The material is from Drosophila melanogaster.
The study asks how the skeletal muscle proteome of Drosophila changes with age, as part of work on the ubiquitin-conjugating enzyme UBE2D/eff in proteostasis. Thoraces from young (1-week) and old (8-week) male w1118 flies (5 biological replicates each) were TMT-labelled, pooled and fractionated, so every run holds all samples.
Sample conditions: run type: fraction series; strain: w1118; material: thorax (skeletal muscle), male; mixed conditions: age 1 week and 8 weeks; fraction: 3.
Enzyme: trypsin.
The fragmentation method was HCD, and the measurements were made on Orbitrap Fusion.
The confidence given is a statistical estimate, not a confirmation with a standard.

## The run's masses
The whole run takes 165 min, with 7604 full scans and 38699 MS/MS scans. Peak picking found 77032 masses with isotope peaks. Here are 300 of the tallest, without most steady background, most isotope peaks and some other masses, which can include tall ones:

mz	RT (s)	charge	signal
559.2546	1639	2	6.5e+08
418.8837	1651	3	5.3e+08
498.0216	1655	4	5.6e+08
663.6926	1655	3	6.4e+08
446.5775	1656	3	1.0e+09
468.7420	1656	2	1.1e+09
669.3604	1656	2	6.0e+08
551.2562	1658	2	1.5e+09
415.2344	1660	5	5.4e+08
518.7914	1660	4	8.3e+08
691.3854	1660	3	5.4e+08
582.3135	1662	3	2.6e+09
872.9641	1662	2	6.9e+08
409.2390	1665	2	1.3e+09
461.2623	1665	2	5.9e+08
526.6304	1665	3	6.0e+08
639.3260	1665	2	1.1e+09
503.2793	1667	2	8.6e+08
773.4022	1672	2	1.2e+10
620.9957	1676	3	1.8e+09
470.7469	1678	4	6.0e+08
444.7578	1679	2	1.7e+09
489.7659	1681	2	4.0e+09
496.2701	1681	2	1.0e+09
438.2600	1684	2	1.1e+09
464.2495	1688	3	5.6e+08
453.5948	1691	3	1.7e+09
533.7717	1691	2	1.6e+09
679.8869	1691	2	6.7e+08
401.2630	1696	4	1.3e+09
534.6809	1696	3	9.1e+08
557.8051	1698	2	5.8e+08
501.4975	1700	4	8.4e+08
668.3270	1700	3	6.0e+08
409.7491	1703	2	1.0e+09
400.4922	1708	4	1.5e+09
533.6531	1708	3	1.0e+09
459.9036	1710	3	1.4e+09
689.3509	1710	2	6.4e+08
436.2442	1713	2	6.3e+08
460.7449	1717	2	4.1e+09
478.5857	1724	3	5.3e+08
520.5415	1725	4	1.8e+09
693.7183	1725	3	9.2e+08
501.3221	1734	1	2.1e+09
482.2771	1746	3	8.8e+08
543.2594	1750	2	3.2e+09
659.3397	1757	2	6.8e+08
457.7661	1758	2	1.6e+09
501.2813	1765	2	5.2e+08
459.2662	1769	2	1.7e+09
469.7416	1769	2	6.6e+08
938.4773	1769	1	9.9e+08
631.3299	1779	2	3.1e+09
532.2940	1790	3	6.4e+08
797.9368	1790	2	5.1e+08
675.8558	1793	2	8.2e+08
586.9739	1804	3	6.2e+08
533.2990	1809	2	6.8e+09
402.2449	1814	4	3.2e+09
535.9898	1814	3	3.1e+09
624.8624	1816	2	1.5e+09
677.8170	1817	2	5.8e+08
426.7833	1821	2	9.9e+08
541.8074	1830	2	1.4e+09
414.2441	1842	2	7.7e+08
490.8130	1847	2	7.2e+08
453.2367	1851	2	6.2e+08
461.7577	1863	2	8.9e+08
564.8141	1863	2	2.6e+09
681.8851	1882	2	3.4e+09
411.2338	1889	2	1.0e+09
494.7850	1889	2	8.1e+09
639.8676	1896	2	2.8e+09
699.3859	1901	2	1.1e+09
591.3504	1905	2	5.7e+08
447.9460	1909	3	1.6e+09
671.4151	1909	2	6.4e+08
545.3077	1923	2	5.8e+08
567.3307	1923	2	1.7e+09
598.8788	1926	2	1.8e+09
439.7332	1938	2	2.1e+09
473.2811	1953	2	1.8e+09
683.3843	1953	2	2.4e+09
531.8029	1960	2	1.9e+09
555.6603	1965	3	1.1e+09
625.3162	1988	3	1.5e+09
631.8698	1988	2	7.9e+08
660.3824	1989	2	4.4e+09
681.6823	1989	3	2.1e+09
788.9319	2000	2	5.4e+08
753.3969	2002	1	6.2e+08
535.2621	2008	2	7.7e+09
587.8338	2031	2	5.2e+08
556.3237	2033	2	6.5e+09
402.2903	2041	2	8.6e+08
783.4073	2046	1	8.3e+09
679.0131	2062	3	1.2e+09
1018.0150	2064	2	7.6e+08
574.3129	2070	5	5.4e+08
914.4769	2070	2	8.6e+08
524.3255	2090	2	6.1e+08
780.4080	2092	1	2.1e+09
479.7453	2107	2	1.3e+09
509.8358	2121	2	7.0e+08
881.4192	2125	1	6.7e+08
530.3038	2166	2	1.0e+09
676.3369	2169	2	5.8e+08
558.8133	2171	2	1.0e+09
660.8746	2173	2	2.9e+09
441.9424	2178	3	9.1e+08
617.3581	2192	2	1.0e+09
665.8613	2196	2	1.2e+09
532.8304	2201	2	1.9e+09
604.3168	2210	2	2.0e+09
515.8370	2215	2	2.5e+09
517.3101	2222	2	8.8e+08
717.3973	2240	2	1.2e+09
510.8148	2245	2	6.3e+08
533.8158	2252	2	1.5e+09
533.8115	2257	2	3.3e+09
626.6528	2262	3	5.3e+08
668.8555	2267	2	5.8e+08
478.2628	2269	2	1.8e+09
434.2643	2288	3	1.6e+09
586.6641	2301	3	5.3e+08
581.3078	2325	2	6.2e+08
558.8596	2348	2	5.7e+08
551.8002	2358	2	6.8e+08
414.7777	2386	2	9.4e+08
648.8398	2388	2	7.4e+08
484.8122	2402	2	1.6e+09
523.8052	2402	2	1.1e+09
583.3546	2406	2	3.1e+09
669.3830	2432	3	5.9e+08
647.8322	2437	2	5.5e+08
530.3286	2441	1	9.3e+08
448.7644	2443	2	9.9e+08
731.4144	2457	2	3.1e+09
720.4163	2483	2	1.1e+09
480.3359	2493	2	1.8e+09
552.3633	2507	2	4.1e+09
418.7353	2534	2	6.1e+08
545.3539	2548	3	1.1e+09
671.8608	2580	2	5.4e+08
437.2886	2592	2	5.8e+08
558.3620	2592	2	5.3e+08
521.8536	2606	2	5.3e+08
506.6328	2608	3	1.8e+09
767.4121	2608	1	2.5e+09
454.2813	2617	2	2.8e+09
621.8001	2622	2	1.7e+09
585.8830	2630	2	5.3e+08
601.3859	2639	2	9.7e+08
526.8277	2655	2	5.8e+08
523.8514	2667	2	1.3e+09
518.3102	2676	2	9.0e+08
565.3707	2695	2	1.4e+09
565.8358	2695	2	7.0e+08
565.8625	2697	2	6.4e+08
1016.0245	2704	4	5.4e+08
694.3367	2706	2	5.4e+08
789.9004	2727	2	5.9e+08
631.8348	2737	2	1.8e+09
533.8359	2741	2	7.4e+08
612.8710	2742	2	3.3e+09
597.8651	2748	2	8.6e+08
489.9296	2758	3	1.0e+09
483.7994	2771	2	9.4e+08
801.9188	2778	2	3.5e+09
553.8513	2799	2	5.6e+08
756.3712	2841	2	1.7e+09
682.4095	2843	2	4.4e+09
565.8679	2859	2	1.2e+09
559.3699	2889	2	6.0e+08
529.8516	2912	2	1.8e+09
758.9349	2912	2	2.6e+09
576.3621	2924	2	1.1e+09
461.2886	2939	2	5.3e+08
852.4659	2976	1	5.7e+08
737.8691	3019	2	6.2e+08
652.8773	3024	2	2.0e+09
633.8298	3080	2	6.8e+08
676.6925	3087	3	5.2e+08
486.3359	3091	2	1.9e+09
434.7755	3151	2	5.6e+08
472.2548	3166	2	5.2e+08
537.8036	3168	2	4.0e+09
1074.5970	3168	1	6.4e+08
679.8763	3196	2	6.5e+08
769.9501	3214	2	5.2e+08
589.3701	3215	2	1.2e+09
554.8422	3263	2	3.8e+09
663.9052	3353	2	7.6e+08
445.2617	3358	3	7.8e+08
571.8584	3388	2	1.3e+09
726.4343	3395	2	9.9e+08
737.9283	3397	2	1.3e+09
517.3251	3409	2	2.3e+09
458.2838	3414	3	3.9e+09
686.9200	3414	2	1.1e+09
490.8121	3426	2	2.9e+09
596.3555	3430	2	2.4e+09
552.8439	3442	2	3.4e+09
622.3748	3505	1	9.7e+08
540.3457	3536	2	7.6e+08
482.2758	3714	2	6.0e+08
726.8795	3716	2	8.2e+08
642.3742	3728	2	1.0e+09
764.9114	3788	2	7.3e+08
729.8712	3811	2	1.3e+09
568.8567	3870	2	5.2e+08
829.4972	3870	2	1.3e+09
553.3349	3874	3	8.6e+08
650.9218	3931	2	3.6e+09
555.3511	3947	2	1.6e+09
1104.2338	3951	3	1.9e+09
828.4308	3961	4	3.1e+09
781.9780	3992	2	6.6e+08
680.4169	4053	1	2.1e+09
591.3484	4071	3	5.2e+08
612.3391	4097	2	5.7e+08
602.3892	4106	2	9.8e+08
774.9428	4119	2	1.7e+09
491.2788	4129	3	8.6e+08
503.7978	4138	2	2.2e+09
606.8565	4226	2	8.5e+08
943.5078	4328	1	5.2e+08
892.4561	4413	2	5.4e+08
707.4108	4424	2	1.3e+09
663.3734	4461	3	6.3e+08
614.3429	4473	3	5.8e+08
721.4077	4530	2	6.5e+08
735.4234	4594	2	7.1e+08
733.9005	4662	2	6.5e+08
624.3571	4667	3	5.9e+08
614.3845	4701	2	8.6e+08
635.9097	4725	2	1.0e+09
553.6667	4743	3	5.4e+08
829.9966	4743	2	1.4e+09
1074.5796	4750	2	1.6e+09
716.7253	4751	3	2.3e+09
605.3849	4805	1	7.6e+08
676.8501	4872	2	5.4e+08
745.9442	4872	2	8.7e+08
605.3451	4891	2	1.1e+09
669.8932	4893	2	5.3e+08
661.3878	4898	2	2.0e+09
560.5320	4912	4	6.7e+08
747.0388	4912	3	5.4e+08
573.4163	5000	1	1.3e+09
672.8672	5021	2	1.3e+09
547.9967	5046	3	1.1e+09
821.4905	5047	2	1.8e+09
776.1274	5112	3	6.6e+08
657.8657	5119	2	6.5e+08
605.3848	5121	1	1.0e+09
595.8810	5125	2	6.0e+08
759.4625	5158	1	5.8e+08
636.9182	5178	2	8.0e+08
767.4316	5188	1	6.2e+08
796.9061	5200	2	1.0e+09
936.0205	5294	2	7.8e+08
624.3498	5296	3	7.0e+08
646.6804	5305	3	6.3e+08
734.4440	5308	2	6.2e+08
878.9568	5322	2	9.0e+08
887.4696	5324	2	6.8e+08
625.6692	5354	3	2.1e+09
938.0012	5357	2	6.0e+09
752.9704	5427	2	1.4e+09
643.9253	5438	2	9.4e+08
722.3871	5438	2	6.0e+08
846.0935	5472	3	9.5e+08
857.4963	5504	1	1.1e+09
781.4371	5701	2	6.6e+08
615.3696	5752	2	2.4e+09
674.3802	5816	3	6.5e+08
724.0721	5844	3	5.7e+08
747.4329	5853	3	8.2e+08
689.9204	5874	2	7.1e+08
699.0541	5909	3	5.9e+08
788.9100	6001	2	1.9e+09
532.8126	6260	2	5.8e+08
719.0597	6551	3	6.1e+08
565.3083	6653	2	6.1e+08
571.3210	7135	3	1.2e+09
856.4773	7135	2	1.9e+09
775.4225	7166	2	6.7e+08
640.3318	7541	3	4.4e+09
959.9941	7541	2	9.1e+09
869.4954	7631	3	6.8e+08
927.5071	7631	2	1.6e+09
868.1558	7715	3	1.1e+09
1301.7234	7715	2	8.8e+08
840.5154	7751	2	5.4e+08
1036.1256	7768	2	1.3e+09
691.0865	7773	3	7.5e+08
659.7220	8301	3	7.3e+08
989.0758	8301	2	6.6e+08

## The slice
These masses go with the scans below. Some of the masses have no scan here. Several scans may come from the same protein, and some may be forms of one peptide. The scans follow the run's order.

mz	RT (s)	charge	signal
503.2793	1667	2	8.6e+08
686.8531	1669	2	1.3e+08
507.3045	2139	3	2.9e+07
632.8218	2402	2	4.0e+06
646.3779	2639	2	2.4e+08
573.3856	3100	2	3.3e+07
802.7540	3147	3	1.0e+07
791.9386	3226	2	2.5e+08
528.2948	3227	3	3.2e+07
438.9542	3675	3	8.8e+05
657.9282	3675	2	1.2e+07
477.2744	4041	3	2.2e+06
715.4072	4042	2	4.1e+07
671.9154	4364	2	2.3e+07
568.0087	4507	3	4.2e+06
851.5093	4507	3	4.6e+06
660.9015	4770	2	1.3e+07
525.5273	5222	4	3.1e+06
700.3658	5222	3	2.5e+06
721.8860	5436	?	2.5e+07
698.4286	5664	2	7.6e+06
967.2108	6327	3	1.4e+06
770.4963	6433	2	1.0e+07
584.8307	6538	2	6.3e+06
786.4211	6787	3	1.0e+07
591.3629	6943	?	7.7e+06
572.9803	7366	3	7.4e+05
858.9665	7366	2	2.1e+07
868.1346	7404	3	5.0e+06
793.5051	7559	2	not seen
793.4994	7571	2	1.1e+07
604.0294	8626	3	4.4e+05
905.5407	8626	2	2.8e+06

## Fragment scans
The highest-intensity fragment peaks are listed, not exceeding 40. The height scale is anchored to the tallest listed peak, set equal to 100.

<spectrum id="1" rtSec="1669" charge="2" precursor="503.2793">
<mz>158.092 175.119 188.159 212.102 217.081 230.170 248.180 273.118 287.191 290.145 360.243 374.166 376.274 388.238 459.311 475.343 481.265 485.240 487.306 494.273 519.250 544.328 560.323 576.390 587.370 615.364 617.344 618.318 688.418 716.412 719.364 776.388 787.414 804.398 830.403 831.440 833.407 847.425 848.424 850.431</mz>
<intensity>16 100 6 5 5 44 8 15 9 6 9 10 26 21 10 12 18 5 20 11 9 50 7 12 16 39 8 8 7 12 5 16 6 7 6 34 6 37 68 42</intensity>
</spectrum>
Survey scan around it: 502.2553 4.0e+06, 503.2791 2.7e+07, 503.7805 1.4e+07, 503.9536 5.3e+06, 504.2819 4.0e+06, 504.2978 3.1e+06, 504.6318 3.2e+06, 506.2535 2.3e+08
Ranked matches:
- [TMT6plex]-GTVGATDR (secure)
Source protein: Cathepsin L1 (CtsL1, Q95029)
Annotated peaks:
175.12 → y1
290.15 → y2
519.25 → y5
618.32 → y6
719.36 → y7
287.19 → b1
388.24 → b2
487.31 → b3
544.33 → b4
615.36 → b5
716.41 → b6
831.44 → b7
158.09 → y1-NH3
273.12 → y2-NH3
374.17 → y3-NH3
360.24 → a2
459.31 → a3
587.37 → a5
688.42 → a6
494.27 → prec-H2O++
217.08 → internal TD
230.17 → tag ion

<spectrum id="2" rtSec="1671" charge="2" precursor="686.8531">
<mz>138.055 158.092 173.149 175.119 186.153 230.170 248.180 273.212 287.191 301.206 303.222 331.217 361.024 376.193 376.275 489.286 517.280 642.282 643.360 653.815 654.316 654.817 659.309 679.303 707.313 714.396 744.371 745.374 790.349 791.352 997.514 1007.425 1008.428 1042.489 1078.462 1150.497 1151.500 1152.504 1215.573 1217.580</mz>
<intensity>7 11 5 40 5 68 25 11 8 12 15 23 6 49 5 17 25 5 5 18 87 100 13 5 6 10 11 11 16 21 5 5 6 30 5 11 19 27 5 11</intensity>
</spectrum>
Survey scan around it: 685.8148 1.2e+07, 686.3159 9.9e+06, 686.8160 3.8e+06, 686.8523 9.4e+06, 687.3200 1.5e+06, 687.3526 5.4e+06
Ranked matches:
- [TMT6plex]-TPNTAPADGSGR (probable)
Source protein: Stac-like, isoform X (Stacl, A0A6M3QAK8)
Annotated peaks:
175.12 → y1
376.19 → y4
659.31 → y7
1042.49 → y11
331.22 → b1
643.36 → b4
714.40 → b5
997.51 → b8
158.09 → y1-NH3
642.28 → y7-NH3
303.22 → a1
230.17 → tag ion

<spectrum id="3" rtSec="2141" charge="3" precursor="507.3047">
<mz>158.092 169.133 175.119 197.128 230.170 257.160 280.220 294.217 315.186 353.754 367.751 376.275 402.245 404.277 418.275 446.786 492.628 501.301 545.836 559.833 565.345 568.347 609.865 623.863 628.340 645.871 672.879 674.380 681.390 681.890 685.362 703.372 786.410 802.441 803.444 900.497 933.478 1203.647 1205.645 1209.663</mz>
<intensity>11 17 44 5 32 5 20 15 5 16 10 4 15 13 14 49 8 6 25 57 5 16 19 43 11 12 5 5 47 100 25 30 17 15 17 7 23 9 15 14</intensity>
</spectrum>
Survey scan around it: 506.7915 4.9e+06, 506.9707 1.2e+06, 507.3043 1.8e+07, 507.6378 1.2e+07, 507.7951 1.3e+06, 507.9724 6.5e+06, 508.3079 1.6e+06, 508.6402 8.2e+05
Ranked matches:
- [TMT6plex]-K[TMT6plex]FTGPEQVR (secure)
Source protein: Isoform A of C-terminal-binding protein (CtBP, O46036-2) (or a close relative)
Annotated peaks:
175.12 → y1
402.25 → y3
628.34 → y5
685.36 → y6
786.41 → y7
933.48 → y8
294.22 → b1++
367.75 → b2++
418.28 → b3++
446.79 → b4++
559.83 → b6++
623.86 → b7++
158.09 → y1-NH3
257.16 → y2-NH3
501.30 → prec-H2O+++
230.17 → tag ion

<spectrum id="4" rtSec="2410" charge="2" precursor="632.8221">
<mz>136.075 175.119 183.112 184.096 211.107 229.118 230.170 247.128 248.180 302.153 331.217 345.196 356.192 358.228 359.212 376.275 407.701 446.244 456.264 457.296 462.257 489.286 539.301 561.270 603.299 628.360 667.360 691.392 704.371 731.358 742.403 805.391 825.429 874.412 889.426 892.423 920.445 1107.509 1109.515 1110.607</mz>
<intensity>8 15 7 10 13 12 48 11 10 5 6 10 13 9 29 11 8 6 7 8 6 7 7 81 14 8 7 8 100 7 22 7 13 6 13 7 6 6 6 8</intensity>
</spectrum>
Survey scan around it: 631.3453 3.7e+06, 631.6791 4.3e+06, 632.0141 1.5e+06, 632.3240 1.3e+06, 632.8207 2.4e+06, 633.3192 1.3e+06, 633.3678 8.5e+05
Ranked matches:
- [TMT6plex]-DTDPFSPTR (probable)
Source protein: Protein disabled (Dab, P98081)
Annotated peaks:
175.12 → y1
704.37 → y6
920.45 → y8
345.20 → b1
446.24 → b2
561.27 → b3
805.39 → b5
892.42 → b6
356.19 → y3-NH3
874.41 → b6-H2O
230.17 → tag ion

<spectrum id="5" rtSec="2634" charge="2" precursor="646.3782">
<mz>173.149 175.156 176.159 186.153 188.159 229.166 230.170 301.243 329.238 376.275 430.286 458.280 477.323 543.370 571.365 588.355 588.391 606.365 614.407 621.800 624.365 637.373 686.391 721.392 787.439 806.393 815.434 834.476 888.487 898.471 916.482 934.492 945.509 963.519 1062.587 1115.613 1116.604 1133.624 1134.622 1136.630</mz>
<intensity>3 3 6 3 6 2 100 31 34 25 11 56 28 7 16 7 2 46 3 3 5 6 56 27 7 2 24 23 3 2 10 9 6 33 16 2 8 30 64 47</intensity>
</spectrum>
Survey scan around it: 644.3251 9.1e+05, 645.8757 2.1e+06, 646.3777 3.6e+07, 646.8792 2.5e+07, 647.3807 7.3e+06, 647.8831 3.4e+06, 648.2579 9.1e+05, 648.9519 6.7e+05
Ranked matches:
- [TMT6plex]-VEIDETK[TMT6plex] (secure)
Source protein: Integrin beta-PS (mys, P11584)
Annotated peaks:
376.28 → y1
477.32 → y2
606.37 → y3
721.39 → y4
834.48 → y5
963.52 → y6
329.24 → b1
458.28 → b2
571.37 → b3
686.39 → b4
815.43 → b5
916.48 → b6
588.36 → y3-H2O
945.51 → y6-H2O
898.47 → b6-H2O
301.24 → a1
430.29 → a2
543.37 → a3
787.44 → a5
888.49 → a6
637.37 → prec-H2O++
230.17 → tag ion

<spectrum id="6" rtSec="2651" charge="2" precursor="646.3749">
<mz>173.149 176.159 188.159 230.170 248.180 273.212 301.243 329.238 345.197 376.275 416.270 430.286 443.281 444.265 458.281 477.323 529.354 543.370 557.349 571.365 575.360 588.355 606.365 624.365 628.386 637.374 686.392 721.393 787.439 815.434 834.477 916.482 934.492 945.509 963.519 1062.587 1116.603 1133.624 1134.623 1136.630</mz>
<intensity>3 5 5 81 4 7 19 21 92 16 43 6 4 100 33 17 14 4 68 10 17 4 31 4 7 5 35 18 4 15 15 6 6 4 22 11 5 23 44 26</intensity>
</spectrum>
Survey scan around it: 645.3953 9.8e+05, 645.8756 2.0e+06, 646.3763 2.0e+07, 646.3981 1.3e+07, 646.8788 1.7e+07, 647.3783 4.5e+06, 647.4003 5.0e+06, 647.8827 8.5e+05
Same precursor as scan 5 and at about the same time. Shared peaks include scan 5's b5, b6, y1, y2, y3, y4, y5 and y6.
Ranked matches:
- [TMT6plex]-VEIDETK[TMT6plex] (probable)
Source protein: Integrin beta-PS (mys, P11584)
Annotated peaks:
376.28 → y1
477.32 → y2
606.37 → y3
721.39 → y4
834.48 → y5
963.52 → y6
329.24 → b1
458.28 → b2
571.37 → b3
686.39 → b4
815.43 → b5
916.48 → b6
588.36 → y3-H2O
945.51 → y6-H2O
301.24 → a1
430.29 → a2
543.37 → a3
787.44 → a5
637.37 → prec-H2O++
230.17 → tag ion

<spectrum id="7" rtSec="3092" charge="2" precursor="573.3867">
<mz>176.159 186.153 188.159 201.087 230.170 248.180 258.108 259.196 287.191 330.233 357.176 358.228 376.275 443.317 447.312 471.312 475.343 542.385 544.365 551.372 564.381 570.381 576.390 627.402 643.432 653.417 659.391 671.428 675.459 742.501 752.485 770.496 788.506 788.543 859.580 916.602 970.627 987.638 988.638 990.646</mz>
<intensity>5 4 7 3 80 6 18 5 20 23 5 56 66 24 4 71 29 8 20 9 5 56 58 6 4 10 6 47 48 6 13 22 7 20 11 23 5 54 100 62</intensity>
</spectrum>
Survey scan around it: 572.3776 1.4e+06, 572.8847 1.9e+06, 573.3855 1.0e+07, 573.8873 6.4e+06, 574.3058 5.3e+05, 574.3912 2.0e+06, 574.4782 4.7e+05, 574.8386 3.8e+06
Ranked matches:
- [TMT6plex]-GAIVSIK[TMT6plex] (favoured)
Source protein: Probable cytochrome P450 6v1 (Cyp6v1, Q9VRB3), if the peptide is right
Annotated peaks:
376.28 → y1
576.39 → y3
675.46 → y4
788.54 → y5
859.58 → y6
287.19 → b1
358.23 → b2
471.31 → b3
570.38 → b4
770.50 → b6
752.49 → b6-H2O
259.20 → a1
330.23 → a2
443.32 → a3
542.39 → a4
742.50 → a6
564.38 → prec-H2O++
230.17 → tag ion

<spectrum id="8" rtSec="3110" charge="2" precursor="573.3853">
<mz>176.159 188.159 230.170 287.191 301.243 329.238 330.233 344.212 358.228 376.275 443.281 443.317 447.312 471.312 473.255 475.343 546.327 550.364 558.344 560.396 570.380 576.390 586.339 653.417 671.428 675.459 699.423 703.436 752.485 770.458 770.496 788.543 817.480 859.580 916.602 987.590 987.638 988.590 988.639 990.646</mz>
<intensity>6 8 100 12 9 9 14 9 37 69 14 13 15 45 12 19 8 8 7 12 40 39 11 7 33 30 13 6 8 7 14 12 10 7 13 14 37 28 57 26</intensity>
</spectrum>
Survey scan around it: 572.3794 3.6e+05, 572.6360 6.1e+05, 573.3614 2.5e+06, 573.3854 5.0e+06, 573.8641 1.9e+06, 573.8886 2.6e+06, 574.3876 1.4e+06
Ranked matches:
- [TMT6plex]-GAIVSIK[TMT6plex] (favoured)
Source protein: Probable cytochrome P450 6v1 (Cyp6v1, Q9VRB3), if the peptide is right
Annotated peaks:
376.28 → y1
576.39 → y3
675.46 → y4
788.54 → y5
859.58 → y6
287.19 → b1
358.23 → b2
471.31 → b3
570.38 → b4
770.50 → b6
752.49 → b6-H2O
330.23 → a2
443.32 → a3
230.17 → tag ion

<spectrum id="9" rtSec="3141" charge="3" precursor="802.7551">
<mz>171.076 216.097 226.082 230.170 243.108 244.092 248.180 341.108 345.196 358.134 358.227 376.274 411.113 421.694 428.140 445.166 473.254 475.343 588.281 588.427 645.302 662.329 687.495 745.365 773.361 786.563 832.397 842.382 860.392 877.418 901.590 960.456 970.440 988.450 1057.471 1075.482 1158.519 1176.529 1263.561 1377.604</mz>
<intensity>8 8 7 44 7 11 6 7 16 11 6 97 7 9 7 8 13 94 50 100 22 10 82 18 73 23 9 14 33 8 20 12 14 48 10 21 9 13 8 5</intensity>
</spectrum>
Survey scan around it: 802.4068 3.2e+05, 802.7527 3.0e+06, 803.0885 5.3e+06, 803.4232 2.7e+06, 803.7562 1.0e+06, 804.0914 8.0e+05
Ranked matches:
- [TMT6plex]-DQDGQSQSTSNQDVVLVK[TMT6plex] (secure)
Source protein: LD21810p (Dmel\CG10383, Q9VJ64)
Annotated peaks:
376.27 → y1
475.34 → y2
588.43 → y3
687.50 → y4
786.56 → y5
901.59 → y6
345.20 → b1
473.25 → b2
588.28 → b3
645.30 → b4
773.36 → b5
860.39 → b6
988.45 → b7
1075.48 → b8
1176.53 → b9
1263.56 → b10
1377.60 → b11
842.38 → b6-H2O
970.44 → b7-H2O
1057.47 → b8-H2O
1158.52 → b9-H2O
745.37 → a5
832.40 → a6
960.46 → a7
216.10 → internal QS
243.11 → internal NQ
244.09 → internal QD
358.13 → internal NQD
445.17 → internal SNQD
230.17 → tag ion

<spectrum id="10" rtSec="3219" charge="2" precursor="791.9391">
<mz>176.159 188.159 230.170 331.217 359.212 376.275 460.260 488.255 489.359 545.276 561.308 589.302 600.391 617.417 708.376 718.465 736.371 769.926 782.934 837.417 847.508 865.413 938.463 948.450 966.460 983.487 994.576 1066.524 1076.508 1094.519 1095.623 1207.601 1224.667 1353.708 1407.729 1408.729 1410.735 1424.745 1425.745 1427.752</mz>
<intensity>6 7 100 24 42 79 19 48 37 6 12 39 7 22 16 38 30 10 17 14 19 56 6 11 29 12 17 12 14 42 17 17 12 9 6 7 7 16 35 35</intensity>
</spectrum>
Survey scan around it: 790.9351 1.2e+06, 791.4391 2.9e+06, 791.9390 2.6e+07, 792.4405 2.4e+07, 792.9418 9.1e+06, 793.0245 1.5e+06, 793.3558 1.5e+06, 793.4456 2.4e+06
Ranked matches:
- [TMT6plex]-EETFETQIK[TMT6plex] (secure)
Source protein: Isoform A of Tropomyosin-1, isoforms 9A/A/B (Tm1, P06754-2) (or a close relative)
Annotated peaks:
376.28 → y1
489.36 → y2
617.42 → y3
718.47 → y4
847.51 → y5
994.58 → y6
1095.62 → y7
1224.67 → y8
359.21 → b1
488.26 → b2
589.30 → b3
736.37 → b4
865.41 → b5
966.46 → b6
1094.52 → b7
1207.60 → b8
600.39 → y3-NH3
948.45 → b6-H2O
1076.51 → b7-H2O
331.22 → a1
460.26 → a2
561.31 → a3
708.38 → a4
837.42 → a5
938.46 → a6
1066.52 → a7
782.93 → prec-H2O++
230.17 → tag ion

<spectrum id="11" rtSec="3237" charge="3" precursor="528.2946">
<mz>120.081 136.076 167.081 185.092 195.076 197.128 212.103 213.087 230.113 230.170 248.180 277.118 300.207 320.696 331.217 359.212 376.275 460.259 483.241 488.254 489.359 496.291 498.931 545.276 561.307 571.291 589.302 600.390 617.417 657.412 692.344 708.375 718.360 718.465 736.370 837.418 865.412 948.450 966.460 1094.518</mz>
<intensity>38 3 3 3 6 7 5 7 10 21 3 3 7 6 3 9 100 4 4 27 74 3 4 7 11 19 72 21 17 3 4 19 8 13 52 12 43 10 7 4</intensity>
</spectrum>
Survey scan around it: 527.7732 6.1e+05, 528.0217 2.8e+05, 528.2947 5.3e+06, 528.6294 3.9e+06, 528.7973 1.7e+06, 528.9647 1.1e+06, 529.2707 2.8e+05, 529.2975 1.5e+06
The same neutral mass as scan 10, at another charge and at about the same time. The peaks in common include that scan's b4, b5, b6, b7, y1, y2, y3 and y4.
Ranked matches:
- [TMT6plex]-EETFETQIK[TMT6plex] (secure)
Source protein: Isoform A of Tropomyosin-1, isoforms 9A/A/B (Tm1, P06754-2) (or a close relative)
Annotated peaks:
376.28 → y1
489.36 → y2
617.42 → y3
718.47 → y4
359.21 → b1
488.25 → b2
589.30 → b3
736.37 → b4
865.41 → b5
966.46 → b6
1094.52 → b7
600.39 → y3-NH3
571.29 → b3-H2O
718.36 → b4-H2O
948.45 → b6-H2O
331.22 → a1
460.26 → a2
561.31 → a3
708.38 → a4
837.42 → a5
212.10 → internal TQ-H2O
230.11 → internal TQ
277.12 → internal FE
120.08 → immonium F
230.17 → tag ion

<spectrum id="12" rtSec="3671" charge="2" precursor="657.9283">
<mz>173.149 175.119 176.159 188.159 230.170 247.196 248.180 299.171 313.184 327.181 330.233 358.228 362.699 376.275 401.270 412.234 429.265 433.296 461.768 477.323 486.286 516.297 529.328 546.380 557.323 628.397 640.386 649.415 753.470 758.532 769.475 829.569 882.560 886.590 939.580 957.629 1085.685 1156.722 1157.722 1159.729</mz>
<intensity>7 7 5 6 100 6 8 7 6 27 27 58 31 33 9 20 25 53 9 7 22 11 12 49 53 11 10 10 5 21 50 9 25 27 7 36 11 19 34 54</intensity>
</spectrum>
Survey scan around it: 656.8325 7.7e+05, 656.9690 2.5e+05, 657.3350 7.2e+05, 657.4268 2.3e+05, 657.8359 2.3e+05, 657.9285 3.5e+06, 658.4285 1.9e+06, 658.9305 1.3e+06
Ranked matches:
- [TMT6plex]-QAGAVILGK[TMT6plex] (secure)
Source protein: Glutamyl-tRNA(Gln) amidotransferase subunit A, mitochondrial (GatA, Q9VE09)
Annotated peaks:
376.28 → y1
433.30 → y2
546.38 → y3
330.23 → y4++
758.53 → y5
829.57 → y6
886.59 → y7
957.63 → y8
358.23 → b1
429.27 → b2
486.29 → b3
557.32 → b4
769.48 → b6
882.56 → b7
939.58 → b8
412.23 → b2-NH3
401.27 → a2
529.33 → a4
649.42 → prec-NH3++
299.17 → internal AGAV
230.17 → tag ion

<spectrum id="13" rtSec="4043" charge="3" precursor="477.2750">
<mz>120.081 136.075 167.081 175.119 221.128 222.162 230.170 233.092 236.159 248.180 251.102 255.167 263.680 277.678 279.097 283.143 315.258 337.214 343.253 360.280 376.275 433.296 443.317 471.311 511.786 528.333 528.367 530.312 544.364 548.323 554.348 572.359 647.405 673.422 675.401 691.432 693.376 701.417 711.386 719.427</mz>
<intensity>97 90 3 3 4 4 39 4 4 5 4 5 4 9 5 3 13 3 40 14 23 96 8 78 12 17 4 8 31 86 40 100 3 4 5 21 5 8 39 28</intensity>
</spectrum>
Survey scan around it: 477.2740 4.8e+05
Ranked matches:
- [TMT6plex]-LQTFYDGK[TMT6plex] (secure)
Source protein: S-methyl-5'-thioadenosine phosphorylase (Mtap, Q9V813)
Annotated peaks:
376.28 → y1
433.30 → y2
548.32 → y3
711.39 → y4
343.25 → b1
471.31 → b2
572.36 → b3
719.43 → b4
530.31 → y3-H2O
693.38 → y4-H2O
554.35 → b3-H2O
701.42 → b4-H2O
315.26 → a1
443.32 → a2
544.36 → a3
691.43 → a4
251.10 → internal YD-CO
279.10 → internal YD
120.08 → immonium F
136.08 → immonium Y
230.17 → tag ion

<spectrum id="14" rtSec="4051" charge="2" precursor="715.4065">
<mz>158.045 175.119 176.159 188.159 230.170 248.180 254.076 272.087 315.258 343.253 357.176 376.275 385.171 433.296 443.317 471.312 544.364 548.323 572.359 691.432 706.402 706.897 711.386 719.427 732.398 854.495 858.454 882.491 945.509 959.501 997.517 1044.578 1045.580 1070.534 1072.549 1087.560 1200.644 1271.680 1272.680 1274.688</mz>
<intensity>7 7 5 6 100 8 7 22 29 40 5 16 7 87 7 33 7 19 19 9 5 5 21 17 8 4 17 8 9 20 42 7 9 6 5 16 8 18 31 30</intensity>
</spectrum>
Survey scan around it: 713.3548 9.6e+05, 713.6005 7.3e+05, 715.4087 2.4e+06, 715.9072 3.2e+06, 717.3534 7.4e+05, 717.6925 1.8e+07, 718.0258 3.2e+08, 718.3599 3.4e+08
The same neutral mass as scan 13, at another charge and at about the same time. Shared peaks include scan 13's b1, b2, b3, b4, y1, y2, y3 and y4.
Ranked matches:
- [TMT6plex]-LQTFYDGK[TMT6plex] (secure)
Source protein: S-methyl-5'-thioadenosine phosphorylase (Mtap, Q9V813)
Annotated peaks:
376.28 → y1
433.30 → y2
548.32 → y3
711.39 → y4
858.45 → y5
959.50 → y6
1087.56 → y7
343.25 → b1
471.31 → b2
572.36 → b3
719.43 → b4
882.49 → b5
997.52 → b6
1070.53 → y7-NH3
315.26 → a1
443.32 → a2
544.36 → a3
691.43 → a4
854.50 → a5
706.40 → prec-H2O++
706.90 → prec-NH3++
230.17 → tag ion

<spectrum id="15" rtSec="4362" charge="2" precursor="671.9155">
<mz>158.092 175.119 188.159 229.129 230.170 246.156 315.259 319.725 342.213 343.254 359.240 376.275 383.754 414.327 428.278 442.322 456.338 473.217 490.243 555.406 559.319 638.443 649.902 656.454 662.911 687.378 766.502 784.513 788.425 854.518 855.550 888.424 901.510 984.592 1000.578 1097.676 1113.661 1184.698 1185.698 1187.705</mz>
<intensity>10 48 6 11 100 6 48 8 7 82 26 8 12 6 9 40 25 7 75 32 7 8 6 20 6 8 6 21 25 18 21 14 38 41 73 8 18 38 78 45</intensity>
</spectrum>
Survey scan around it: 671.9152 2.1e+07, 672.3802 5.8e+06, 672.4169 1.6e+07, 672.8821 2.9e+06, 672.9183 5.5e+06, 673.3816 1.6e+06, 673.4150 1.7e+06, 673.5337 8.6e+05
Ranked matches:
- [TMT6plex]-IVLTQAELAR (secure)
Source protein: Periodic tryptophan protein 1 homolog (nclb, A1Z8D0)
Annotated peaks:
175.12 → y1
246.16 → y2
359.24 → y3
559.32 → y5
687.38 → y6
788.43 → y7
901.51 → y8
1000.58 → y9
343.25 → b1
442.32 → b2
555.41 → b3
656.45 → b4
784.51 → b5
855.55 → b6
984.59 → b7
1097.68 → b8
158.09 → y1-NH3
229.13 → y2-NH3
342.21 → y3-NH3
638.44 → b4-H2O
766.50 → b5-H2O
315.26 → a1
414.33 → a2
662.91 → prec-H2O++
230.17 → tag ion

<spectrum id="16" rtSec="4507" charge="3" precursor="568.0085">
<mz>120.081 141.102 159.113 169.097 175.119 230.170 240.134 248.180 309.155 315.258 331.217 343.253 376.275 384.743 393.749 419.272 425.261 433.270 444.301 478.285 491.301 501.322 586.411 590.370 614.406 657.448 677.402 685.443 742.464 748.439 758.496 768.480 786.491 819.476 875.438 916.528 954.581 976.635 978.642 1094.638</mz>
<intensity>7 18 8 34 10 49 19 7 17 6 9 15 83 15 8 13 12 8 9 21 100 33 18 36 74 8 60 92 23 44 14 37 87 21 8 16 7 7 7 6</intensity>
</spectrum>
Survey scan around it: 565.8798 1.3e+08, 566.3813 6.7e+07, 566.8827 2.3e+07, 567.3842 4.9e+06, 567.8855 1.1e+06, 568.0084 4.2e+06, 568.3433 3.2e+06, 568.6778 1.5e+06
Ranked matches:
- [TMT6plex]-LTGLATPAASVDK[TMT6plex] (secure)
Source protein: Protein valois (vls, Q9VIP8)
Annotated peaks:
376.28 → y1
491.30 → y2
590.37 → y3
677.40 → y4
748.44 → y5
819.48 → y6
916.53 → y7
343.25 → b1
444.30 → b2
501.32 → b3
614.41 → b4
685.44 → b5
786.49 → b6
954.58 → b8
768.48 → b6-H2O
1094.64 → b10-H2O
315.26 → a1
586.41 → a4
657.45 → a5
758.50 → a6
141.10 → internal PA-CO
169.10 → internal PA
240.13 → internal PAA
230.17 → tag ion

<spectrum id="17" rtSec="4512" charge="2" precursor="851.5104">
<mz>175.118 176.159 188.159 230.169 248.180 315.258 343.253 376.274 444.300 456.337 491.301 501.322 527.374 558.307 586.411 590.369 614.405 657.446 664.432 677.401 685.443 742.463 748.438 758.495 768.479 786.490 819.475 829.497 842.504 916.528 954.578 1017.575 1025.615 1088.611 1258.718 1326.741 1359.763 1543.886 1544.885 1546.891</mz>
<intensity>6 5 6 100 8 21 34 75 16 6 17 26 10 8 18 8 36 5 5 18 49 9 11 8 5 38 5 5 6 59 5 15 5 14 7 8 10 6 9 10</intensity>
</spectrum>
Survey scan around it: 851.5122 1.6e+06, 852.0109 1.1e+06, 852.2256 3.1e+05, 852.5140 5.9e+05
The same neutral mass as scan 16, at another charge and at about the same time. Shared peaks include that scan's b8, y1, y2, y3, y4, y5, y6 and y7.
Ranked matches:
- [TMT6plex]-LTGLATPAASVDK[TMT6plex] (secure)
Source protein: Protein valois (vls, Q9VIP8)
Annotated peaks:
376.27 → y1
491.30 → y2
590.37 → y3
677.40 → y4
748.44 → y5
819.48 → y6
916.53 → y7
1017.58 → y8
1088.61 → y9
1258.72 → y11
1359.76 → y12
343.25 → b1
444.30 → b2
501.32 → b3
614.41 → b4
685.44 → b5
786.49 → b6
954.58 → b8
1025.62 → b9
1326.74 → b12
768.48 → b6-H2O
315.26 → a1
586.41 → a4
657.45 → a5
758.50 → a6
842.50 → prec-H2O++
230.17 → tag ion

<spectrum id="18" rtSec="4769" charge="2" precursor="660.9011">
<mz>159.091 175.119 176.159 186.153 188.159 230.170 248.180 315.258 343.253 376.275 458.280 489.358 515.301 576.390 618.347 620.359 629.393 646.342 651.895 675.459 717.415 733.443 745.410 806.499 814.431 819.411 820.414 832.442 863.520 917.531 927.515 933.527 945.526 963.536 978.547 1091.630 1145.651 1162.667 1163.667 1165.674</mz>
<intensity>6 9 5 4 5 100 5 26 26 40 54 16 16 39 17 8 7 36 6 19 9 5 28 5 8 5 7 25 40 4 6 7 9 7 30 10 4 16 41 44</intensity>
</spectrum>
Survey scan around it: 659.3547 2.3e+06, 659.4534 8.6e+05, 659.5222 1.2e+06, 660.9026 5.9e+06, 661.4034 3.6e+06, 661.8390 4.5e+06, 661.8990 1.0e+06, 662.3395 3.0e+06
Ranked matches:
- [TMT6plex]-IDGMVSLK[TMT6plex] (secure)
Source protein: MIP01221p (SC35-RB, C1C547)
Annotated peaks:
376.28 → y1
489.36 → y2
576.39 → y3
675.46 → y4
806.50 → y5
863.52 → y6
978.55 → y7
343.25 → b1
458.28 → b2
515.30 → b3
646.34 → b4
745.41 → b5
832.44 → b6
945.53 → b7
814.43 → b6-H2O
927.52 → b7-H2O
315.26 → a1
618.35 → a4
717.42 → a5
917.53 → a7
651.90 → prec-H2O++
230.17 → tag ion

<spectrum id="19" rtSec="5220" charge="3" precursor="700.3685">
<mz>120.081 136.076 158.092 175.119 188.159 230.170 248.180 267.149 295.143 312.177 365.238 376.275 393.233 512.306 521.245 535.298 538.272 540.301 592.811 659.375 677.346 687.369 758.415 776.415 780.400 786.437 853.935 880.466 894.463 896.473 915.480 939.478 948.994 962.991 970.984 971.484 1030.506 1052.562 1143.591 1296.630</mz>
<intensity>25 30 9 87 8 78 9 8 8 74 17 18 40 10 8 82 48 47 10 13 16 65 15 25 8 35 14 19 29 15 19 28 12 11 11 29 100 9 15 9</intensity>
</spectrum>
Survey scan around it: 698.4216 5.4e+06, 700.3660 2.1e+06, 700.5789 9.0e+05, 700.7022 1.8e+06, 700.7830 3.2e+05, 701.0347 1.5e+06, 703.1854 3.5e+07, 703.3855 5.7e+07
Ranked matches:
- [TMT6plex]-YFFVEDIYVRPEHR (secure)
Source protein: SD26038p (Sat, Q8MRT7)
Annotated peaks:
175.12 → y1
312.18 → y2
538.27 → y4
535.30 → y8++
592.81 → y9++
780.40 → y12++
853.94 → y13++
393.23 → b1
540.30 → b2
687.37 → b3
786.44 → b4
915.48 → b5
1030.51 → b6
1143.59 → b7
894.46 → b12++
962.99 → b13++
158.09 → y1-NH3
521.25 → y4-NH3
677.35 → y5-NH3
776.42 → y6-NH3
939.48 → y7-NH3
1052.56 → y8-NH3
1296.63 → y10-NH3
365.24 → a1
512.31 → a2
659.38 → a3
267.15 → internal FF-CO
295.14 → internal FF
120.08 → immonium F
136.08 → immonium Y
230.17 → tag ion

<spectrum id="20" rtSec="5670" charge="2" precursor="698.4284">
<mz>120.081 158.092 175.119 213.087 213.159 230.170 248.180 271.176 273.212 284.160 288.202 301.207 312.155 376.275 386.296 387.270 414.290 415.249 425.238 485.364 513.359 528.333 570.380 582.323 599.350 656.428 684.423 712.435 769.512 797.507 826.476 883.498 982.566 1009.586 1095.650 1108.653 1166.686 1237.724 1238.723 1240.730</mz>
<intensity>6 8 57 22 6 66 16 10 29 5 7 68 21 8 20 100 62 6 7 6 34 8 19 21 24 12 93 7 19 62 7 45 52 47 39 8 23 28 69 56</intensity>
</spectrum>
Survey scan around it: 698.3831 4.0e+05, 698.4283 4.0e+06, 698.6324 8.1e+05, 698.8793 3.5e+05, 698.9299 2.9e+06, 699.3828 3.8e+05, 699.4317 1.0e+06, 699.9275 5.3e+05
Ranked matches:
- [TMT6plex]-AIVGNIPDVLR (secure)
Source protein: Isoform A of C-terminal-binding protein (CtBP, O46036-2) (or a close relative)
Annotated peaks:
175.12 → y1
288.20 → y2
387.27 → y3
599.35 → y5
712.44 → y6
826.48 → y7
883.50 → y8
982.57 → y9
1095.65 → y10
301.21 → b1
414.29 → b2
513.36 → b3
570.38 → b4
684.42 → b5
797.51 → b6
1009.59 → b8
1108.65 → b9
158.09 → y1-NH3
271.18 → y2-NH3
582.32 → y5-NH3
273.21 → a1
386.30 → a2
485.36 → a3
656.43 → a5
769.51 → a6
213.09 → internal PD
213.16 → internal IV
312.16 → internal PDV
425.24 → internal IPDV
230.17 → tag ion

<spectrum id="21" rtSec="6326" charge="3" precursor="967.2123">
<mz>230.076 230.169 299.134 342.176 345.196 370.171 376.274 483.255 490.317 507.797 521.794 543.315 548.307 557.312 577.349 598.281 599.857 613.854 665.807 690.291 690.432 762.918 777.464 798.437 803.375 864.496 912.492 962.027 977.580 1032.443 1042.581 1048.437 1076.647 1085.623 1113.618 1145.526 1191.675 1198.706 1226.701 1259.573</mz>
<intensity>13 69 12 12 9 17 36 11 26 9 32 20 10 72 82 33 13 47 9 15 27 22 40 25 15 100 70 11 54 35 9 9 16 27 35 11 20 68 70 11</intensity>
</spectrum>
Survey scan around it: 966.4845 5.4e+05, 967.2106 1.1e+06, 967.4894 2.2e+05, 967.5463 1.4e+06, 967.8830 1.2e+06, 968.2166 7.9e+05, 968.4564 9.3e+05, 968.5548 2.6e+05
Ranked matches:
- [TMT6plex]-NRPTASVSALPSGGALDVISSISNK[TMT6plex] (secure)
Source protein: Protein disabled (Dab, P98081)
Annotated peaks:
376.27 → y1
490.32 → y2
577.35 → y3
690.43 → y4
777.46 → y5
864.50 → y6
977.58 → y7
1076.65 → y8
1191.68 → y9
1042.58 → b8
521.79 → b8++
1113.62 → b9
557.31 → b9++
1226.70 → b10
613.85 → b10++
762.92 → b14++
798.44 → b15++
912.49 → b17++
962.03 → b18++
548.31 → b9-H2O++
1085.62 → a9
1198.71 → a10
299.13 → internal PSGG
370.17 → internal PSGGA
483.26 → internal PSGGAL
230.17 → tag ion

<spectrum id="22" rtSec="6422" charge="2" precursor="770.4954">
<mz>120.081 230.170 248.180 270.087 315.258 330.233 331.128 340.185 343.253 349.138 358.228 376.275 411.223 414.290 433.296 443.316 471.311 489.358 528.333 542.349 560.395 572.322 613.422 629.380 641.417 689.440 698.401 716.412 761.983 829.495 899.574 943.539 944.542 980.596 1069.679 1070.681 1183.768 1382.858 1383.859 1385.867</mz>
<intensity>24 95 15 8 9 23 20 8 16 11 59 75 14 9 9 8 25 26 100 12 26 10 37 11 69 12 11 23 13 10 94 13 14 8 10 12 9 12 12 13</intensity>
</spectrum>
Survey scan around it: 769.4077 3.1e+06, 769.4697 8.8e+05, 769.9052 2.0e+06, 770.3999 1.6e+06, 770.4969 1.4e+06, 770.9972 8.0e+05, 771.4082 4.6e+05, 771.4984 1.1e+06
Ranked matches:
- [TMT6plex]-QLGIPLEAIK[TMT6plex] (secure)
Source protein: Pyridoxal-dependent decarboxylase domain-containing protein 1 (Dmel\CG1486, Q9VRG8)
Annotated peaks:
376.28 → y1
489.36 → y2
560.40 → y3
689.44 → y4
899.57 → y6
1069.68 → y8
358.23 → b1
471.31 → b2
528.33 → b3
641.42 → b4
980.60 → b7
330.23 → a1
443.32 → a2
613.42 → a4
761.98 → prec-NH3++
340.19 → internal PLE
411.22 → internal PLEA
230.17 → tag ion
1070.68 → y8 M+1

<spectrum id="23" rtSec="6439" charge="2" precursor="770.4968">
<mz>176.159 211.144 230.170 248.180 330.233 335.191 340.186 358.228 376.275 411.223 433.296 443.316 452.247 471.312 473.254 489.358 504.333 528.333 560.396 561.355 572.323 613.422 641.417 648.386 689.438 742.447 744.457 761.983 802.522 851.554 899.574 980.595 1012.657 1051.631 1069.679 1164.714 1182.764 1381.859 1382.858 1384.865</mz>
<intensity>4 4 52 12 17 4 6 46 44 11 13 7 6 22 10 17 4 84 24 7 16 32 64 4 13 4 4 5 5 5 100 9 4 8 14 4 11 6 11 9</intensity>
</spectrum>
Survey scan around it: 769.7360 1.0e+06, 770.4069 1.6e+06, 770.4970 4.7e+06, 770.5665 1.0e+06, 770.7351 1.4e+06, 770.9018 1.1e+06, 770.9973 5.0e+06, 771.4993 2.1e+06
Same precursor as scan 22 and at about the same time. The peaks in common include scan 22's b4, b7, y1, y2, y3, y4, y6 and y8.
Ranked matches:
- [TMT6plex]-QLGIPLEAIK[TMT6plex] (secure)
Source protein: Pyridoxal-dependent decarboxylase domain-containing protein 1 (Dmel\CG1486, Q9VRG8)
Annotated peaks:
376.28 → y1
489.36 → y2
560.40 → y3
689.44 → y4
802.52 → y5
899.57 → y6
1012.66 → y7
1069.68 → y8
1182.76 → y9
358.23 → b1
471.31 → b2
528.33 → b3
641.42 → b4
851.55 → b6
980.60 → b7
1051.63 → b8
1164.71 → b9
330.23 → a1
443.32 → a2
613.42 → a4
761.98 → prec-NH3++
211.14 → internal IP
340.19 → internal PLE
411.22 → internal PLEA
230.17 → tag ion

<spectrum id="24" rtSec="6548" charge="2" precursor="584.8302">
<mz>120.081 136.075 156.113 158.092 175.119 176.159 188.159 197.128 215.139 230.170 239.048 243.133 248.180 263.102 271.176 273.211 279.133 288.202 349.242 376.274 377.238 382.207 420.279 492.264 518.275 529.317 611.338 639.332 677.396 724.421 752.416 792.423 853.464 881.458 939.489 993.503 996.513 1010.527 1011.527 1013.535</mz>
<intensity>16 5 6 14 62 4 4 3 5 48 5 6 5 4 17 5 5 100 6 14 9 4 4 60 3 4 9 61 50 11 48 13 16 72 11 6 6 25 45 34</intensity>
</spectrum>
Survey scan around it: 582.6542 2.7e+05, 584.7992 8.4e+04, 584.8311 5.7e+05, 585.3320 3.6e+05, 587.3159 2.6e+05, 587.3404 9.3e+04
Ranked matches:
- [TMT6plex]-FDFLEIR (probable)
Source protein: Neuropilin and tolloid-like, isoform B (Neto, G4LU05)
Annotated peaks:
175.12 → y1
288.20 → y2
677.40 → y5
792.42 → y6
377.24 → b1
492.26 → b2
639.33 → b3
752.42 → b4
881.46 → b5
158.09 → y1-NH3
271.18 → y2-NH3
349.24 → a1
611.34 → a3
724.42 → a4
853.46 → a5
215.14 → internal LE-CO
243.13 → internal LE
263.10 → internal DF
120.08 → immonium F
230.17 → tag ion

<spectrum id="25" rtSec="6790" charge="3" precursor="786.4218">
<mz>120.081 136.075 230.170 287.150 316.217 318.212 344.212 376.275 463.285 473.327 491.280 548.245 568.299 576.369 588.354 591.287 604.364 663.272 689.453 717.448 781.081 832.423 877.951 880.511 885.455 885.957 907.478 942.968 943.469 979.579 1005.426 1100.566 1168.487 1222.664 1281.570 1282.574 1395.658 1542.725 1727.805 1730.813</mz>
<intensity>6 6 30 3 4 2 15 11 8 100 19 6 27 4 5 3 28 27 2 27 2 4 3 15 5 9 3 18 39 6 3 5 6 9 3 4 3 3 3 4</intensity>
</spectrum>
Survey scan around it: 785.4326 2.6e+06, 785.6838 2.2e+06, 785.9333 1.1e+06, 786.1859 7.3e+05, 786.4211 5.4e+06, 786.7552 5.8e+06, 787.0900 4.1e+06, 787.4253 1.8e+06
Ranked matches:
- [TMT6plex]-NFLIYVQDFREDDPK[TMT6plex] (secure)
Source protein: Rab GDP dissociation inhibitor (Gdi, Q24349)
Annotated peaks:
376.28 → y1
473.33 → y2
588.35 → y3
832.42 → y5
568.30 → y7++
344.21 → b1
491.28 → b2
604.36 → b3
717.45 → b4
880.51 → b5
979.58 → b6
1222.66 → b8
885.46 → b12++
942.97 → b13++
316.22 → a1
463.29 → a2
576.37 → a3
689.45 → a4
548.25 → internal DFRE
120.08 → immonium F
136.08 → immonium Y
230.17 → tag ion
885.96 → b12++ M+1
943.47 → b13++ M+1

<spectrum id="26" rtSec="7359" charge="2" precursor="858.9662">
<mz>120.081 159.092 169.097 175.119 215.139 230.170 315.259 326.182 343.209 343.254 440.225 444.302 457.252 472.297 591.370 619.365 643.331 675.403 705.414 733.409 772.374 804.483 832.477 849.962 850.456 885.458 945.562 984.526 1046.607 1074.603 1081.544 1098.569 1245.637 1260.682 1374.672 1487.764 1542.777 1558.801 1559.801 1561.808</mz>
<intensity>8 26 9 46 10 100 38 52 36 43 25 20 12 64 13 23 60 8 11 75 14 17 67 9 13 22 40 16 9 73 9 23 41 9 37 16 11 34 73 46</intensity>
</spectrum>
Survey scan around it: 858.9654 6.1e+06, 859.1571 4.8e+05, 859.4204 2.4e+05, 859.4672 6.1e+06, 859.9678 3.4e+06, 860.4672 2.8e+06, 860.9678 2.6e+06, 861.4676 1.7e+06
Ranked matches:
- [TMT6plex]-LEFNVLEWNPAR (secure)
Source protein: SD26038p (Sat, Q8MRT7)
Annotated peaks:
175.12 → y1
343.21 → y3
457.25 → y4
643.33 → y5
772.37 → y6
885.46 → y7
984.53 → y8
1098.57 → y9
1245.64 → y10
1374.67 → y11
343.25 → b1
472.30 → b2
619.37 → b3
733.41 → b4
832.48 → b5
945.56 → b6
1074.60 → b7
1260.68 → b8
326.18 → y3-NH3
440.23 → y4-NH3
1081.54 → y9-NH3
315.26 → a1
444.30 → a2
591.37 → a3
705.41 → a4
804.48 → a5
1046.61 → a7
849.96 → prec-H2O++
850.46 → prec-NH3++
169.10 → internal PA
120.08 → immonium F
159.09 → immonium W
230.17 → tag ion

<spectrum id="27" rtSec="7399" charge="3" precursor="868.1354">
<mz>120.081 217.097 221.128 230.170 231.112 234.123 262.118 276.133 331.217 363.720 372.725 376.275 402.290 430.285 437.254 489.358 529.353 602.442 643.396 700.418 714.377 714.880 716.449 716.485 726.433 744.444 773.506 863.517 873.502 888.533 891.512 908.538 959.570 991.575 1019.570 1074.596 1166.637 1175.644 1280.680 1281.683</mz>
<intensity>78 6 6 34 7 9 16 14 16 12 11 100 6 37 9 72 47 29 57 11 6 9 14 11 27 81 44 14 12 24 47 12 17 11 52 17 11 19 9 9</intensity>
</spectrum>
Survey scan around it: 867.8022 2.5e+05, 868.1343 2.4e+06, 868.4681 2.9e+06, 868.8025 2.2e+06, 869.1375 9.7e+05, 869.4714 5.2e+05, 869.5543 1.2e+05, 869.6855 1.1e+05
Ranked matches:
- [TMT6plex]-TVVNTFQFNFTDADGNLIK[TMT6plex] (secure)
Source protein: Eucalyptus, isoform B (euc, A0A0B4K7H3)
Annotated peaks:
376.28 → y1
489.36 → y2
602.44 → y3
716.49 → y4
773.51 → y5
888.53 → y6
959.57 → y7
1074.60 → y8
1175.64 → y9
331.22 → b1
430.29 → b2
529.35 → b3
643.40 → b4
744.44 → b5
891.51 → b6
1019.57 → b7
1166.64 → b8
1280.68 → b9
726.43 → b5-H2O
873.50 → b6-H2O
402.29 → a2
716.45 → a5
863.52 → a6
991.58 → a7
234.12 → internal FN-CO
262.12 → internal FN
276.13 → internal FQ
120.08 → immonium F
230.17 → tag ion
1281.68 → b9 M+1

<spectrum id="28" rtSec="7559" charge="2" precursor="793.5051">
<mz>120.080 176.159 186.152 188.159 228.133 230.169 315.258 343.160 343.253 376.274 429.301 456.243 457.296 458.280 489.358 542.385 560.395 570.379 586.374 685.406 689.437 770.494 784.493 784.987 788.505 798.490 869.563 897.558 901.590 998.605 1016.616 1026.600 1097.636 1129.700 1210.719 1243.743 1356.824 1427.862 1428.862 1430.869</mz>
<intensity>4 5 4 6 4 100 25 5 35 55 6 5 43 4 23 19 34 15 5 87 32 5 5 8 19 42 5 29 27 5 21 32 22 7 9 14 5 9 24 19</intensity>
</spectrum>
Ranked matches:
- [TMT6plex]-LNIDLVEALK[TMT6plex] (probable)
Source protein: Pyridoxal-dependent decarboxylase domain-containing protein 1 (Dmel\CG1486, Q9VRG8)
Annotated peaks:
376.27 → y1
489.36 → y2
560.40 → y3
689.44 → y4
788.51 → y5
901.59 → y6
1016.62 → y7
1129.70 → y8
1243.74 → y9
343.25 → b1
457.30 → b2
570.38 → b3
685.41 → b4
798.49 → b5
897.56 → b6
1026.60 → b7
1097.64 → b8
1210.72 → b9
770.49 → y5-H2O
998.61 → y7-H2O
315.26 → a1
429.30 → a2
542.39 → a3
869.56 → a6
784.49 → prec-H2O++
784.99 → prec-NH3++
228.13 → internal NI
343.16 → internal NID
456.24 → internal NIDL
230.17 → tag ion

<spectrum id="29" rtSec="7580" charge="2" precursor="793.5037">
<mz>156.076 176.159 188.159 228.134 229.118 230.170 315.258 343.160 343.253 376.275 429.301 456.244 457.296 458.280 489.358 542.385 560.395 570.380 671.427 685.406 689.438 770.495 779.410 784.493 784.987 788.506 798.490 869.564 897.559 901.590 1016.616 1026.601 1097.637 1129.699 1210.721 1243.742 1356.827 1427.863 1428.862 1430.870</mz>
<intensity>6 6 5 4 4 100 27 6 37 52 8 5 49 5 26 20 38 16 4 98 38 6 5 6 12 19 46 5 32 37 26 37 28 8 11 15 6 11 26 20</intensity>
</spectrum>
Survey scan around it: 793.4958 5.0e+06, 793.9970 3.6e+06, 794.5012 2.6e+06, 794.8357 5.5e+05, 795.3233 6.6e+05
The same precursor as scan 28 and at about the same time. Shared peaks include scan 28's y2, y3, y4, y5, y6, y7, y8 and y9.
Ranked matches:
- [TMT6plex]-LNIDLVEALK[TMT6plex] (probable)
Source protein: Pyridoxal-dependent decarboxylase domain-containing protein 1 (Dmel\CG1486, Q9VRG8)
Annotated peaks:
376.28 → y1
489.36 → y2
560.40 → y3
689.44 → y4
788.51 → y5
901.59 → y6
1016.62 → y7
1129.70 → y8
1243.74 → y9
343.25 → b1
457.30 → b2
570.38 → b3
685.41 → b4
798.49 → b5
897.56 → b6
1026.60 → b7
1097.64 → b8
1210.72 → b9
671.43 → y4-H2O
770.50 → y5-H2O
315.26 → a1
429.30 → a2
542.39 → a3
869.56 → a6
784.49 → prec-H2O++
784.99 → prec-NH3++
228.13 → internal NI
229.12 → internal ID
343.16 → internal NID
456.24 → internal NIDL
230.17 → tag ion

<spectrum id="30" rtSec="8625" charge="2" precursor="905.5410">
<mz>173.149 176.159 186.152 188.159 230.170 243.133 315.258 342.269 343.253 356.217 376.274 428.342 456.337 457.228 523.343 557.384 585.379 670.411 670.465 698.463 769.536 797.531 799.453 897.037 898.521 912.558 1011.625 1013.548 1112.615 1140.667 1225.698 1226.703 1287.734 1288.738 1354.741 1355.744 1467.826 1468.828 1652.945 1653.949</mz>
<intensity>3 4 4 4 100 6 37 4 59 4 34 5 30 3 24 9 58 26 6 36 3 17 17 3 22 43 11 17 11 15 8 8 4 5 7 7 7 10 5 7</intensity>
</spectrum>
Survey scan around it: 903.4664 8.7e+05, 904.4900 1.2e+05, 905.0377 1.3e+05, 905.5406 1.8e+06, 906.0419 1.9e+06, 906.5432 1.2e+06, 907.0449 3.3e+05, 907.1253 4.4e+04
Ranked matches:
- [TMT6plex]-IIELVDVEFFK[TMT6plex] (secure)
Source protein: RE18811p (Dmel\CG12177, Q9VYA1)
Annotated peaks:
376.27 → y1
523.34 → y2
670.41 → y3
799.45 → y4
898.52 → y5
1013.55 → y6
1112.62 → y7
1225.70 → y8
1354.74 → y9
1467.83 → y10
343.25 → b1
456.34 → b2
585.38 → b3
698.46 → b4
797.53 → b5
912.56 → b6
1011.63 → b7
1140.67 → b8
1287.73 → b9
315.26 → a1
428.34 → a2
557.38 → a3
670.47 → a4
769.54 → a5
243.13 → internal IE
356.22 → internal IEL
457.23 → internal ELVD
230.17 → tag ion
1226.70 → y8 M+1
1288.74 → b9 M+1
1355.74 → y9 M+1
1468.83 → y10 M+1

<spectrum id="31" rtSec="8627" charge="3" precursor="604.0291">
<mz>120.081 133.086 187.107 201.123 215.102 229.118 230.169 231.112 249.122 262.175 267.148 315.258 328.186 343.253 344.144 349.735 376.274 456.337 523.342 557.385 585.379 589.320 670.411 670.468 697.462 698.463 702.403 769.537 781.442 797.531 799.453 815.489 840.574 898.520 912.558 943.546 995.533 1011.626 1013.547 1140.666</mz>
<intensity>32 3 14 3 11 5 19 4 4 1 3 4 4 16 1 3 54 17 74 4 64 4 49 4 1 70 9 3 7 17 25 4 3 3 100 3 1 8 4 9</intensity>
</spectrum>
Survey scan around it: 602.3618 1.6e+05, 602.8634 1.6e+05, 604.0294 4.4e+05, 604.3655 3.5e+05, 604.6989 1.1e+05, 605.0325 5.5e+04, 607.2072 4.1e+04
Same neutral mass as scan 30, at another charge and at about the same time. The peaks in common include scan 30's b7, b8, y1, y2, y3, y4, y5 and y6.
Ranked matches:
- [TMT6plex]-IIELVDVEFFK[TMT6plex] (secure)
Source protein: RE18811p (Dmel\CG12177, Q9VYA1)
Annotated peaks:
376.27 → y1
523.34 → y2
262.18 → y2++
670.41 → y3
799.45 → y4
898.52 → y5
1013.55 → y6
343.25 → b1
456.34 → b2
585.38 → b3
698.46 → b4
797.53 → b5
912.56 → b6
1011.63 → b7
1140.67 → b8
781.44 → y4-H2O
995.53 → y6-H2O
315.26 → a1
557.39 → a3
670.47 → a4
769.54 → a5
187.11 → internal VD-CO
201.12 → internal VE-CO
215.10 → internal VD
229.12 → internal VE
328.19 → internal LVD
344.14 → internal DVE
120.08 → immonium F
230.17 → tag ion

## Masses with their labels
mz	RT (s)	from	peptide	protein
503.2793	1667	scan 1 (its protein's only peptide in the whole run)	[TMT6plex]-GTVGATDR	CtsL1 (rests on one peptide)
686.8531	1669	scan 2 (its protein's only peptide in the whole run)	[TMT6plex]-TPNTAPADGSGR	Stacl (rests on one peptide)
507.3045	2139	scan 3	[TMT6plex]-K[TMT6plex]FTGPEQVR	CtBP (or a close relative)
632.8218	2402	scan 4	[TMT6plex]-DTDPFSPTR	Dab
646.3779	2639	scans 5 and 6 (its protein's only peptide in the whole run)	[TMT6plex]-VEIDETK[TMT6plex]	mys (rests on one peptide)
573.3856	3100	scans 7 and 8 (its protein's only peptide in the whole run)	[TMT6plex]-GAIVSIK[TMT6plex] (uncertain)	Cyp6v1, if the peptide is right (rests on one peptide)
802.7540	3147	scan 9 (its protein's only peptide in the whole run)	[TMT6plex]-DQDGQSQSTSNQDVVLVK[TMT6plex]	LD21810p (Q9VJ64) (rests on one peptide)
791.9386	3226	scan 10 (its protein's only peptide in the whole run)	[TMT6plex]-EETFETQIK[TMT6plex]	Tm1 (or a close relative) (rests on one peptide)
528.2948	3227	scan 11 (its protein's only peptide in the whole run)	[TMT6plex]-EETFETQIK[TMT6plex]	Tm1 (or a close relative) (rests on one peptide)
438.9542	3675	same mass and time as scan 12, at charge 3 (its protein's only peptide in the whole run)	[TMT6plex]-QAGAVILGK[TMT6plex]	GatA (rests on one peptide)
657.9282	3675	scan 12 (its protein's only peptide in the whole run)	[TMT6plex]-QAGAVILGK[TMT6plex]	GatA (rests on one peptide)
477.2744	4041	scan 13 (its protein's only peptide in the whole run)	[TMT6plex]-LQTFYDGK[TMT6plex]	Mtap (rests on one peptide)
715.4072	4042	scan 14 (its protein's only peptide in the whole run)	[TMT6plex]-LQTFYDGK[TMT6plex]	Mtap (rests on one peptide)
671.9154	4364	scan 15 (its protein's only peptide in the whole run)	[TMT6plex]-IVLTQAELAR	nclb (rests on one peptide)
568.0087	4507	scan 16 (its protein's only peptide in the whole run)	[TMT6plex]-LTGLATPAASVDK[TMT6plex]	vls (rests on one peptide)
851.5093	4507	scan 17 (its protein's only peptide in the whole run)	[TMT6plex]-LTGLATPAASVDK[TMT6plex]	vls (rests on one peptide)
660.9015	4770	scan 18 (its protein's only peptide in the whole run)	[TMT6plex]-IDGMVSLK[TMT6plex]	SC35-RB (rests on one peptide)
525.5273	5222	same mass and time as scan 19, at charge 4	[TMT6plex]-YFFVEDIYVRPEHR	Sat
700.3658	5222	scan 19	[TMT6plex]-YFFVEDIYVRPEHR	Sat
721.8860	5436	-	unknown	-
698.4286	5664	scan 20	[TMT6plex]-AIVGNIPDVLR	CtBP (or a close relative)
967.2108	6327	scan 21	[TMT6plex]-NRPTASVSALPSGGALDVISSISNK[TMT6plex]	Dab
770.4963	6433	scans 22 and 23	[TMT6plex]-QLGIPLEAIK[TMT6plex]	Pyridoxal-dependent decarboxylase domain-containing protein 1 (Q9VRG8)
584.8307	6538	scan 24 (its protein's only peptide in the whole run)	[TMT6plex]-FDFLEIR	Neto (rests on one peptide)
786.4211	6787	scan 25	[TMT6plex]-NFLIYVQDFREDDPK[TMT6plex]	Gdi
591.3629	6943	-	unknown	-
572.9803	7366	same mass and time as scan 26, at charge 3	[TMT6plex]-LEFNVLEWNPAR	Sat
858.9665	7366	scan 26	[TMT6plex]-LEFNVLEWNPAR	Sat
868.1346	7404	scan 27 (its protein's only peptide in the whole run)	[TMT6plex]-TVVNTFQFNFTDADGNLIK[TMT6plex]	euc (rests on one peptide)
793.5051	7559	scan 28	[TMT6plex]-LNIDLVEALK[TMT6plex]	Pyridoxal-dependent decarboxylase domain-containing protein 1 (Q9VRG8)
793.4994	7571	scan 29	[TMT6plex]-LNIDLVEALK[TMT6plex]	Pyridoxal-dependent decarboxylase domain-containing protein 1 (Q9VRG8)
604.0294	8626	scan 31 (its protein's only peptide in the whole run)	[TMT6plex]-IIELVDVEFFK[TMT6plex]	RE18811p (Q9VYA1) (rests on one peptide)
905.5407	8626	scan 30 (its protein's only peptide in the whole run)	[TMT6plex]-IIELVDVEFFK[TMT6plex]	RE18811p (Q9VYA1) (rests on one peptide)

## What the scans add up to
- Scans 3 and 20: 2 peptides of Isoform A of C-terminal-binding protein (CtBP, O46036-2). These scans cover residues 155-163 and 338-348 of its 386 residues. Each could also come from a close relative.
- Scans 4 and 21: 2 peptides of Protein disabled (Dab, P98081). These scans cover residues 637-645 and 715-739 of its 2224 residues.
- Scans 19 and 26: 2 peptides of SD26038p (Sat, Q8MRT7). These scans cover residues 87-100 and 124-135 of its 174 residues.
- Scans 22, 23, 28 and 29: 2 peptides of Pyridoxal-dependent decarboxylase domain-containing protein 1 (Dmel\CG1486, Q9VRG8). These scans cover residues 227-236 and 606-615 of its 852 residues.